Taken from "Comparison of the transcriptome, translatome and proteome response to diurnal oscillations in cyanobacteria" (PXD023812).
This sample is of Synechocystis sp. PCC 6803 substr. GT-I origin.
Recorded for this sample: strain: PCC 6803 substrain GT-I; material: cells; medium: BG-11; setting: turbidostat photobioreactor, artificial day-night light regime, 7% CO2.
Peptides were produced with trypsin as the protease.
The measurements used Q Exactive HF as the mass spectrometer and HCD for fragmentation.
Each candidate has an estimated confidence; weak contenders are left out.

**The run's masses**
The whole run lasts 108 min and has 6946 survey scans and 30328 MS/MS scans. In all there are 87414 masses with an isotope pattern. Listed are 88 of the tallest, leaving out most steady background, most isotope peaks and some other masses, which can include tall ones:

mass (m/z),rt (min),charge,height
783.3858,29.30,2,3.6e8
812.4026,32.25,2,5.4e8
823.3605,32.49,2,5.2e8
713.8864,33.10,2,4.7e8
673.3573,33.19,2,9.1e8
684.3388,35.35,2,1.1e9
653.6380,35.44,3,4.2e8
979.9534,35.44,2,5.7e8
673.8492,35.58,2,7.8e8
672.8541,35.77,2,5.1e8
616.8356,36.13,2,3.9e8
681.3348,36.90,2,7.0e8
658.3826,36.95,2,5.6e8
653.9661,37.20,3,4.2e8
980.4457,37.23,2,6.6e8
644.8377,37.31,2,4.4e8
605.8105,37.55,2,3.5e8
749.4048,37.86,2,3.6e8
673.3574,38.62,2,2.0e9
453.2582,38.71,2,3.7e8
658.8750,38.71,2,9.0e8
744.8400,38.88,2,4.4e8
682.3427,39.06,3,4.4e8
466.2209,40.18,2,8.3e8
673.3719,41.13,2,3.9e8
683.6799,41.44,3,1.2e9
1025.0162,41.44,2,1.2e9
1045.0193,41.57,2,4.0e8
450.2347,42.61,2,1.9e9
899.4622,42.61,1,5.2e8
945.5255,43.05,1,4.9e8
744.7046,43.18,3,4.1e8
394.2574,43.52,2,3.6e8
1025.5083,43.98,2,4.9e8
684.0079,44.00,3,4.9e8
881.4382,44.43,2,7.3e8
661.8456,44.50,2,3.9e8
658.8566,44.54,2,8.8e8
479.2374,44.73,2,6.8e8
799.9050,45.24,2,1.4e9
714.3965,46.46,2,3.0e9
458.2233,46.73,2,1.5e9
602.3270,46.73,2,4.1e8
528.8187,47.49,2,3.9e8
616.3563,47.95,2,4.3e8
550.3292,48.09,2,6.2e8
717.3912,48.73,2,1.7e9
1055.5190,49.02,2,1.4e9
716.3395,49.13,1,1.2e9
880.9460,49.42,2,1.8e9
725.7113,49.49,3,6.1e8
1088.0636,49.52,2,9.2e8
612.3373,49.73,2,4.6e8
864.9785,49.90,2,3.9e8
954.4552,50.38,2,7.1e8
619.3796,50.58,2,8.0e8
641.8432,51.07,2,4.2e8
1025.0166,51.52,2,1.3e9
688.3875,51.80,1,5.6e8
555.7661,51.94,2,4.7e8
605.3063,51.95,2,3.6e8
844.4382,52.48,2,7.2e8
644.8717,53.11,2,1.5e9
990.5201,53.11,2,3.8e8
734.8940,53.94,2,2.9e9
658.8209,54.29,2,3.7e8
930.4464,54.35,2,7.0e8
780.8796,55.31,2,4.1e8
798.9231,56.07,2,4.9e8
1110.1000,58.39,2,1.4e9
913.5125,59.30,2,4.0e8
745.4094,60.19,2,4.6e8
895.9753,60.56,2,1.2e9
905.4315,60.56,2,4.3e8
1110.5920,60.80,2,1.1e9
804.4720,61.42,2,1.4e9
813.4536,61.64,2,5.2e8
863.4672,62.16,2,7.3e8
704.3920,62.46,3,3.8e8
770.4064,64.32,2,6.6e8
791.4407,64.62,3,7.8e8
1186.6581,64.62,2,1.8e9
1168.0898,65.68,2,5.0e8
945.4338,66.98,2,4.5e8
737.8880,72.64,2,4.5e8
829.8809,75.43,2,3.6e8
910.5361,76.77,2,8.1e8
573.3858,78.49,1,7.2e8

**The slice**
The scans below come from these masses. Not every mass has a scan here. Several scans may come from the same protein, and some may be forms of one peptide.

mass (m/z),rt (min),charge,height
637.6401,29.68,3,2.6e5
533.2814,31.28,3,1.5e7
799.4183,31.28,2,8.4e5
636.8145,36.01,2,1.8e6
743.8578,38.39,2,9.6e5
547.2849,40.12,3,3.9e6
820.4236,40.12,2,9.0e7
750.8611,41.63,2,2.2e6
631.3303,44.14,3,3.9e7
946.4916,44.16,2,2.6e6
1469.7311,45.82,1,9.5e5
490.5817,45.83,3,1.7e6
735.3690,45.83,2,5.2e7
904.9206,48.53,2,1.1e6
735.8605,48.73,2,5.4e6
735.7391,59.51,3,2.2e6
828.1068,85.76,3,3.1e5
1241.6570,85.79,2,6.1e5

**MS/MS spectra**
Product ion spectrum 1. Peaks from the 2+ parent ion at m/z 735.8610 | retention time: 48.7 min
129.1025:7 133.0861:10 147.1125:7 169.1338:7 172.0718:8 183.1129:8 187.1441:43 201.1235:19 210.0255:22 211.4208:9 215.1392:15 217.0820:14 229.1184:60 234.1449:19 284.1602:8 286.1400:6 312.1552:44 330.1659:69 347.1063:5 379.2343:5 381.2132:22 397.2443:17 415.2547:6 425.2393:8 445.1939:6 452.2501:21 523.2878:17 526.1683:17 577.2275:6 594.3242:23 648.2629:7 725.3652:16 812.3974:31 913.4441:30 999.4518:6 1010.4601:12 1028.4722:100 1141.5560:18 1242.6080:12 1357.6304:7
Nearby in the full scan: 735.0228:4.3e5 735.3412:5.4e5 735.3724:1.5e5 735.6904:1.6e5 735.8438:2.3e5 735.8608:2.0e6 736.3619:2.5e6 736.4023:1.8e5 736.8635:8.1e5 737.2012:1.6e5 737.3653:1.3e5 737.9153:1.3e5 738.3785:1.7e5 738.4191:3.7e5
Sequence: LDTIN(+0.98)TSMAAAFSK (99%)
What each peak is:
129.1025 y1-H2O
147.1125 y1
187.1441 internal-TI-CO
201.1235 a2
215.1392 internal-TI
217.0820 internal-DT
229.1184 b2
234.1449 y2
312.1552 b3-H2O
330.1659 b3
381.2132 y3
425.2393 b4-H2O
445.1939 internal-DTIN(+0.98)
452.2501 y4
523.2878 y5
594.3242 y6
725.3652 y7
812.3974 y8
913.4441 y9
1010.4601 y10-H2O
1028.4722 y10
1141.5560 y11
1242.6080 y12
1357.6304 y13

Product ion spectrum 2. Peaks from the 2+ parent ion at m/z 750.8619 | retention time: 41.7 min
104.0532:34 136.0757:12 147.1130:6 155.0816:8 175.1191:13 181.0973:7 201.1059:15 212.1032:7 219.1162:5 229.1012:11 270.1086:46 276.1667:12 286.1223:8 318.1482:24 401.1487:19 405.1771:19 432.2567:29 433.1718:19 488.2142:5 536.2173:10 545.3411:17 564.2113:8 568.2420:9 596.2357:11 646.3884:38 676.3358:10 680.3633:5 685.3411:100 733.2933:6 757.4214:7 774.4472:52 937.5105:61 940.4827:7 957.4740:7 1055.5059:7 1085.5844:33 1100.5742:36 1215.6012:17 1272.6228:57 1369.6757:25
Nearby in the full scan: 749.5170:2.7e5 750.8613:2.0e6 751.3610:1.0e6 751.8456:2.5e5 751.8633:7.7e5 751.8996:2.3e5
Sequence: MPGDYYQTLGVTR (99%)
What each peak is:
104.0532 immonium M
136.0757 immonium Y
155.0816 internal-PG
175.1191 y1
201.1059 a2
229.1012 b2
270.1086 internal-PGD
276.1667 y2
286.1223 b3
401.1487 b4
432.2567 y4
433.1718 internal-PGDY
536.2173 a5
545.3411 y5
564.2113 b5
596.2357 internal-PGDYY
646.3884 y6
676.3358 y12-H2O^2
685.3411 y12^2
757.4214 y7-NH3
774.4472 y7
937.5105 y8
1100.5742 y9
1215.6012 y10
1272.6228 y11
1369.6757 y12

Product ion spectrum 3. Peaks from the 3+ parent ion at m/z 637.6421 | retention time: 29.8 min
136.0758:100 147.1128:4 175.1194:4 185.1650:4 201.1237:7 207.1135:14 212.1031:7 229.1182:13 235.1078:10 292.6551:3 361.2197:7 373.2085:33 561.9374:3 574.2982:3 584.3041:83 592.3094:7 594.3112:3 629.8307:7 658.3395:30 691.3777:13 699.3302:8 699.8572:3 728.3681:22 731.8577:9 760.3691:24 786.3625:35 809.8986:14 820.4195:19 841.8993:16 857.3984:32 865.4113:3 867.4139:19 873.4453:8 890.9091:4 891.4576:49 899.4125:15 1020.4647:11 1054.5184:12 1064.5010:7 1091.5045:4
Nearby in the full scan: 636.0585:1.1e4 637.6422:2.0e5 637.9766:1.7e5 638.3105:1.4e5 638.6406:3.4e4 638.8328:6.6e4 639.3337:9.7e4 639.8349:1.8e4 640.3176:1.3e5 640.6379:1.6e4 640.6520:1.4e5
Sequence: KTFQSVEAYASDPNPEK (99%)
What each peak is:
136.0758 immonium Y
147.1128 y1
201.1237 internal-VE-CO
207.1135 internal-AY-CO
212.1031 internal-PN
229.1182 internal-VE
235.1078 internal-AY
292.6551 y5^2
373.2085 y3
574.2982 b5-H2O
584.3041 y5
592.3094 b5
691.3777 b6
699.3302 y6
786.3625 y7
820.4195 b7
857.3984 y8
873.4453 b8-H2O
891.4576 b8
1020.4647 y9
1054.5184 b9
1091.5045 y10

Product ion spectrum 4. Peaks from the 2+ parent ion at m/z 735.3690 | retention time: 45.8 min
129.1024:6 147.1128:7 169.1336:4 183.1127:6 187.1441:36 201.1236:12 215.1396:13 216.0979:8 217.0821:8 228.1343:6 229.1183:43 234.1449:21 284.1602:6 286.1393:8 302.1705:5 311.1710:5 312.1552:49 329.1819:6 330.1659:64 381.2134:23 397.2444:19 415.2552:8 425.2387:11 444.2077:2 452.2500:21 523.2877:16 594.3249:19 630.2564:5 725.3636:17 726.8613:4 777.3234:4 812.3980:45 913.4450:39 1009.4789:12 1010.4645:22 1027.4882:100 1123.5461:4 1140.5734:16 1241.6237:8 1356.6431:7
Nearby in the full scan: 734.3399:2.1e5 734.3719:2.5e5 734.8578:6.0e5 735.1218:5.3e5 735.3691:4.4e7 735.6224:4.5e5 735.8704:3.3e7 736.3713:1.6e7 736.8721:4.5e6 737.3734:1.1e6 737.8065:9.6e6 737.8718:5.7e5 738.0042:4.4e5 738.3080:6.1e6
Relative to scan 1, the neutral mass is about 0.98 Da lighter. Recurring here: that scan's y2, y3, y4, y5, y6, y7, y8 and y9. Shifted by that mass: scan 1's y10 to 1027.4882, y11 to 1140.5734, y12 to 1241.6237, y13 to 1356.6431.
Sequence: LDTINTSMAAAFSK (99%)
What each peak is:
129.1024 y1-H2O
147.1128 y1
187.1441 internal-TI-CO
201.1236 a2
215.1396 internal-TI
216.0979 internal-NT
217.0821 internal-DT
228.1343 internal-IN
229.1183 b2
234.1449 y2
302.1705 a3
311.1710 internal-TIN-H2O
312.1552 b3-H2O
329.1819 internal-TIN
330.1659 b3
381.2134 y3
425.2387 b4-H2O
444.2077 internal-DTIN
452.2500 y4
523.2877 y5
594.3249 y6
725.3636 y7
726.8613 parent-NH3^2
812.3980 y8
913.4450 y9
1009.4789 y10-H2O
1010.4645 y10-NH3
1027.4882 y10
1123.5461 y11-NH3
1140.5734 y11
1241.6237 y12
1356.6431 y13

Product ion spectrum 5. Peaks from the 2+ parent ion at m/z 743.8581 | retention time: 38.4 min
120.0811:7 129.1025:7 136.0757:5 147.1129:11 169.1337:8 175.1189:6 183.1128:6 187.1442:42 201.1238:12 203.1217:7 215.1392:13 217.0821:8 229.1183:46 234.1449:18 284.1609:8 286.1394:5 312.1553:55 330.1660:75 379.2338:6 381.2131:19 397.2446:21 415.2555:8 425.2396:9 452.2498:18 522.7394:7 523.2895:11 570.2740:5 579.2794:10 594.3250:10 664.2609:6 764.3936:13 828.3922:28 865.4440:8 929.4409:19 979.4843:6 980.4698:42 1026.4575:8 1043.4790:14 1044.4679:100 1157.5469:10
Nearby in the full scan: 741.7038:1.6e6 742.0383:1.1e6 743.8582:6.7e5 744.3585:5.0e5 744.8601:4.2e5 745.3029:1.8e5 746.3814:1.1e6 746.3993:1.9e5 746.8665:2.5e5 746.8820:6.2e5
Compared with scan 1, this peptide measures about 15.99 Da heavier. Shared peaks include that scan's b2, b3, y1, y2, y3, y4, y5 and y6. Moved by the same mass: scan 1's y8 to 828.3922, y9 to 929.4409, y10 to 1044.4679, y11 to 1157.5469.
Sequence: LDTIN(+0.98)TSM(+15.99)AAAFSK (99%)
What each peak is:
120.0811 immonium F
129.1025 y1-H2O
147.1129 y1
187.1442 internal-TI-CO
201.1238 a2
215.1392 internal-TI
217.0821 internal-DT
229.1183 b2
234.1449 y2
312.1553 b3-H2O
330.1660 b3
381.2131 y3
425.2396 b4-H2O
452.2498 y4
522.7394 y10^2
523.2895 y5
570.2740 y11-H2O^2
579.2794 y11^2
594.3250 y6
764.3936 y8-CH4SO
828.3922 y8
865.4440 y9-CH4SO
929.4409 y9
980.4698 y10-CH4SO
1026.4575 y10-H2O
1044.4679 y10
1157.5469 y11

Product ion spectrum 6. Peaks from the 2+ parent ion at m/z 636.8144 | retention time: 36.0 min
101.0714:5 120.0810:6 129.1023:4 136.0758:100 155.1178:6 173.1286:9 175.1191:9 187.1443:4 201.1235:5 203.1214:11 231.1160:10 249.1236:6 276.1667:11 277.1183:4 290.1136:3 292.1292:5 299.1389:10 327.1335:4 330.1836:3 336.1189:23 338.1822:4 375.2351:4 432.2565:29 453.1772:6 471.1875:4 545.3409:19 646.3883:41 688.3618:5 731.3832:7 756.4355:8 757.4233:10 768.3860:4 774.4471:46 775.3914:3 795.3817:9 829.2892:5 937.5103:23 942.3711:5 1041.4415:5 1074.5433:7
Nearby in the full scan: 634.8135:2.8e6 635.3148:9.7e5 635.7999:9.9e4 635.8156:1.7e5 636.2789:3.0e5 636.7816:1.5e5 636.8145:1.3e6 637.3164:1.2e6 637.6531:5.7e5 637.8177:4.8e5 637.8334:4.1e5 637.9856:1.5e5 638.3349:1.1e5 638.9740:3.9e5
Against scan 2, the neutral mass is about 228.10 Da lighter. Recurring here: that scan's y1, y2, y4, y5, y6, y7 and y8. Moved by the same mass: scan 2's b5 to 336.1189 (b3 here).
Sequence: GDYYQTLGVTR (99%)
What each peak is:
101.0714 immonium Q
136.0758 immonium Y
173.1286 internal-VT-CO
175.1191 y1
201.1235 internal-VT
276.1667 y2
292.1292 internal-YQ
299.1389 internal-YY-CO
327.1335 internal-YY
336.1189 b3
375.2351 y3
432.2565 y4
545.3409 y5
646.3883 y6
756.4355 y7-H2O
757.4233 y7-NH3
774.4471 y7
937.5103 y8

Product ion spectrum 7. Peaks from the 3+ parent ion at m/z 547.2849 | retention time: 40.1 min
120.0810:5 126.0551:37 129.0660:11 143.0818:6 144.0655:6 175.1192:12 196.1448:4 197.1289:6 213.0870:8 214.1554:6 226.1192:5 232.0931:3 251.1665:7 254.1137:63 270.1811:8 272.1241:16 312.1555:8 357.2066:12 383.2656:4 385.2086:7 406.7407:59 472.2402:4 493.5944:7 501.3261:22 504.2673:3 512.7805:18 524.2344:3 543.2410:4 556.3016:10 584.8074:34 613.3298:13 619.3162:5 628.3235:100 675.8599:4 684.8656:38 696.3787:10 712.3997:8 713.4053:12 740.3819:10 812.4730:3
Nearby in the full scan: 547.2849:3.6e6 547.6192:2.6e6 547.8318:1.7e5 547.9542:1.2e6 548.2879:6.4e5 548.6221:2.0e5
Sequence: (+42.01)-TQISGSPDVPDLGRR (99%)
What each peak is:
144.0655 b1
175.1192 y1
197.1289 internal-VP
213.0870 internal-PD
232.0931 internal-SGS
251.1665 y4^2
254.1137 b2-H2O
272.1241 b2
312.1555 internal-PDV
357.2066 y6^2
385.2086 b3
406.7407 y7^2
472.2402 b4
501.3261 y4
504.2673 y9-NH3^2
512.7805 y9^2
524.2344 internal-PDVPD
556.3016 y10^2
584.8074 y11^2
619.3162 y12-H2O^2
628.3235 y12^2
675.8599 y13-H2O^2
684.8656 y13^2
696.3787 y6-NH3
713.4053 y6
740.3819 y14-NH3^2
812.4730 y7
Probably co-isolated: GVLLVGPPGTGK, 2+, precursor 547.83. Ions: b3 270.1811, b4 383.2656, y7 613.3298, y8 712.3997

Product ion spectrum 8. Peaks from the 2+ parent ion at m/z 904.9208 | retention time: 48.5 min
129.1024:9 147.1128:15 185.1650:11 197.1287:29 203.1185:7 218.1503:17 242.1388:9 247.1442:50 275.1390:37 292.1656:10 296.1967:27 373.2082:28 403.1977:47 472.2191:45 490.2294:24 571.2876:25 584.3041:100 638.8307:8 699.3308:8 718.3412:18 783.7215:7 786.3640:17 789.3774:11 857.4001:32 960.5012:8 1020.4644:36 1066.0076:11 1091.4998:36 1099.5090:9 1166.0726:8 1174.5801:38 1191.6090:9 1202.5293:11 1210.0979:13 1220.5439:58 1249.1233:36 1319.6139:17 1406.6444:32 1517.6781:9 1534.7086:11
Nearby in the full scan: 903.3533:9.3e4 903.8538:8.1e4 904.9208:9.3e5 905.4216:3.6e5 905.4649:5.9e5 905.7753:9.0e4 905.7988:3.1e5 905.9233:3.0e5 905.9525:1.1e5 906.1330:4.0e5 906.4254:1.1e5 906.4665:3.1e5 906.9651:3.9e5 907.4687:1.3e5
Against scan 3, the neutral mass is about 102.08 Da lighter. Recurring here: scan 3's y1, y3, y5, y6, y7, y8, y9 and y10. Shifted by that mass: that scan's b5 to 490.2294 (b4 here), b7 to 718.3412 (b6 here), b8 to 789.3774 (b7 here).
Sequence: (+26.02)-TFQSVEAYASDPNPEK (70%)
What each peak is:
129.1024 y1-H2O
147.1128 y1
247.1442 a2
275.1390 b2
373.2082 y3
403.1977 b3
472.2191 b4-H2O
490.2294 b4
571.2876 b5-H2O
584.3041 y5
699.3308 y6
718.3412 b6
786.3640 y7
789.3774 b7
857.4001 y8
1020.4644 y9
1091.4998 y10
1202.5293 y11-H2O
1220.5439 y11
1319.6139 y12
1406.6444 y13
1517.6781 y14-NH3
1534.7086 y14

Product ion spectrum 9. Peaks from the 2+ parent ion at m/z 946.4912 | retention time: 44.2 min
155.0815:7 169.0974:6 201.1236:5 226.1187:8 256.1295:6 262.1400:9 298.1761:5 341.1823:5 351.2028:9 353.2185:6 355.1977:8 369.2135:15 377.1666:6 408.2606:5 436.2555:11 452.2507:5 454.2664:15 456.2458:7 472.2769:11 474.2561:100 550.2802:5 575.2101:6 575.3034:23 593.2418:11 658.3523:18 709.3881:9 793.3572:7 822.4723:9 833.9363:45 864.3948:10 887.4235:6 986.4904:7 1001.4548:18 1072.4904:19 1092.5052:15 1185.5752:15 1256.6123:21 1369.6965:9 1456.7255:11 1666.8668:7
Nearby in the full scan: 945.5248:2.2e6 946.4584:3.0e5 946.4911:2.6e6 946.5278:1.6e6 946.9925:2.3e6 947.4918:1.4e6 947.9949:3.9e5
Sequence: GPAPLSLALAHATVTDDDK (99%)
What each peak is:
155.0815 b2
169.0974 internal-PA
201.1236 internal-LS
226.1187 b3
262.1400 y2
298.1761 internal-PLS
369.2135 internal-APLS
377.1666 y3
408.2606 a5
436.2555 b5
593.2418 y5
793.3572 y7
833.9363 y16^2
864.3948 y8
1001.4548 y9
1072.4904 y10
1185.5752 y11
1256.6123 y12
1369.6965 y13
1456.7255 y14
1666.8668 y16

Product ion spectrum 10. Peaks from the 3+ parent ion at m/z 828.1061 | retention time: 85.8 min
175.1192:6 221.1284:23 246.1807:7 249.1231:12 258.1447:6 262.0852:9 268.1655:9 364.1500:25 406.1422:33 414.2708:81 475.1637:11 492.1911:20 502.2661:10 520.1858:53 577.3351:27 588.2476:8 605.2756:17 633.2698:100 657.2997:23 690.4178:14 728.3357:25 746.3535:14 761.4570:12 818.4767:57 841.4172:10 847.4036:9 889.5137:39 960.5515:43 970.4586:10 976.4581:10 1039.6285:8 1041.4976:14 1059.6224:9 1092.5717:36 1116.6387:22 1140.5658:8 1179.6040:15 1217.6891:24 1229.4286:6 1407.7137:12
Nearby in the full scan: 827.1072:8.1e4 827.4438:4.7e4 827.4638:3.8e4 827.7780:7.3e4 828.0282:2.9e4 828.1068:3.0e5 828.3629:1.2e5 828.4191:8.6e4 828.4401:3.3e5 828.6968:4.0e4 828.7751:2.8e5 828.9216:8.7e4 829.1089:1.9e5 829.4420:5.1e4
Sequence: (-17.03)-QFM(+15.99)NLLTFGTITGVAAGALYPAVK (99%)
What each peak is:
221.1284 internal-TF-CO
246.1807 y2
249.1231 internal-TF
258.1447 internal-TGV
262.0852 internal-M(+15.99)N
268.1655 internal-PAV
406.1422 b3
414.2708 y4
492.1911 a4
520.1858 b4
577.3351 y5
605.2756 a5
633.2698 b5
690.4178 y6
746.3535 b6
761.4570 y7
818.4767 y8
847.4036 b7
889.5137 y9
960.5515 y10
976.4581 b8-H2O
1059.6224 y11
1116.6387 y12
1217.6891 y13

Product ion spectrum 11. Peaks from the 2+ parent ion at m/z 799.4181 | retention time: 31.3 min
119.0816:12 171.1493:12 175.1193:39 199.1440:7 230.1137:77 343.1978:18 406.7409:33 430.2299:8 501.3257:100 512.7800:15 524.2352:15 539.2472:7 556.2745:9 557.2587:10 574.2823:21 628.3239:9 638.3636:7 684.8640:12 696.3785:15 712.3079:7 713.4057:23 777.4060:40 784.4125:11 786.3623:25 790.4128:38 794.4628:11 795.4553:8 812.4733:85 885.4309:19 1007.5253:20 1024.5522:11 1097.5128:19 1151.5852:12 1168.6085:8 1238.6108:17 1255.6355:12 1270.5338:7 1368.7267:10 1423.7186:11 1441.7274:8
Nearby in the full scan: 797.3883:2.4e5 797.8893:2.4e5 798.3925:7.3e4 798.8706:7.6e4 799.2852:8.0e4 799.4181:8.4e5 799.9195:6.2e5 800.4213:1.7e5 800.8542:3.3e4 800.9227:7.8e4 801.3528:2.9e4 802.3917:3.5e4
Relative to scan 7, the neutral mass is about 42.01 Da lighter. Shared peaks include that scan's y1, y4, y6, y7, y7^2, y9^2, y12^2 and y13^2. Shifted by that mass: that scan's b2 to 230.1137, b3 to 343.1978, b4 to 430.2299.
Sequence: TQISGSPDVPDLGRR (99%)
What each peak is:
175.1193 y1
230.1137 b2
343.1978 b3
406.7409 y7^2
430.2299 b4
501.3257 y4
512.7800 y9^2
524.2352 internal-PDVPD
556.2745 b6-H2O
557.2587 b6-NH3
574.2823 b6
628.3239 y12^2
684.8640 y13^2
696.3785 y6-NH3
713.4057 y6
786.3623 b8
790.4128 parent-H2O^2
794.4628 y7-H2O
795.4553 y7-NH3
812.4733 y7
885.4309 b9
1007.5253 y9-NH3
1024.5522 y9
1097.5128 b11
1151.5852 y11-NH3
1168.6085 y11
1238.6108 y12-NH3
1255.6355 y12
1368.7267 y13
1423.7186 b14

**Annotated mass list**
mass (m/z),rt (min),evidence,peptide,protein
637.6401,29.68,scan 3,KTFQSVEAYASDPNPEK,rpsT
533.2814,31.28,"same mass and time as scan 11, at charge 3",TQISGSPDVPDLGRR,petC2
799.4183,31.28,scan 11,TQISGSPDVPDLGRR,petC2
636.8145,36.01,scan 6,GDYYQTLGVTR,dnaJ1
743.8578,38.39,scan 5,LDTIN(+0.98)TSM(+15.99)AAAFSK,rpsT
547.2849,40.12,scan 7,(+42.01)-TQISGSPDVPDLGRR,petC2
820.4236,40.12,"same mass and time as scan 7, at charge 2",(+42.01)-TQISGSPDVPDLGRR,petC2
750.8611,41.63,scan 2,MPGDYYQTLGVTR,dnaJ1
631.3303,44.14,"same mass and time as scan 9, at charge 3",GPAPLSLALAHATVTDDDK,petC2
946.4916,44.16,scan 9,GPAPLSLALAHATVTDDDK,petC2
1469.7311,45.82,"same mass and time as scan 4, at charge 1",LDTINTSMAAAFSK,rpsT
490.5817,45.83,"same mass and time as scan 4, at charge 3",LDTINTSMAAAFSK,rpsT
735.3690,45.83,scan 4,LDTINTSMAAAFSK,rpsT
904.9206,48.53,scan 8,(+26.02)-TFQSVEAYASDPNPEK (uncertain),"rpsT, if the peptide is right"
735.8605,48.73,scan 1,LDTIN(+0.98)TSMAAAFSK,rpsT
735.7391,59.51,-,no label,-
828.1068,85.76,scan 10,(-17.03)-QFM(+15.99)NLLTFGTITGVAAGALYPAVK,petC2
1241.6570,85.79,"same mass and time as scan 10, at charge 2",(-17.03)-QFM(+15.99)NLLTFGTITGVAAGALYPAVK,petC2

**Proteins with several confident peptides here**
- Scans 1, 3, 4 and 5: 2 peptides of Small ribosomal subunit protein bS20 (rpsT, P73336). These scans cover residues 34-64 of its 97 residues. Scan 8 may belong here too.
- Scans 2 and 6: 2 peptides of Chaperone protein DnaJ 1 (dnaJ1, Q55505). These scans cover residues 1-13 of its 377 residues.
- Scans 7, 9, 10 and 11: 3 peptides of Cytochrome b6-f complex iron-sulfur subunit 2 (petC2, P26290). These scans cover residues 2-40 and 142-160 of its 180 residues.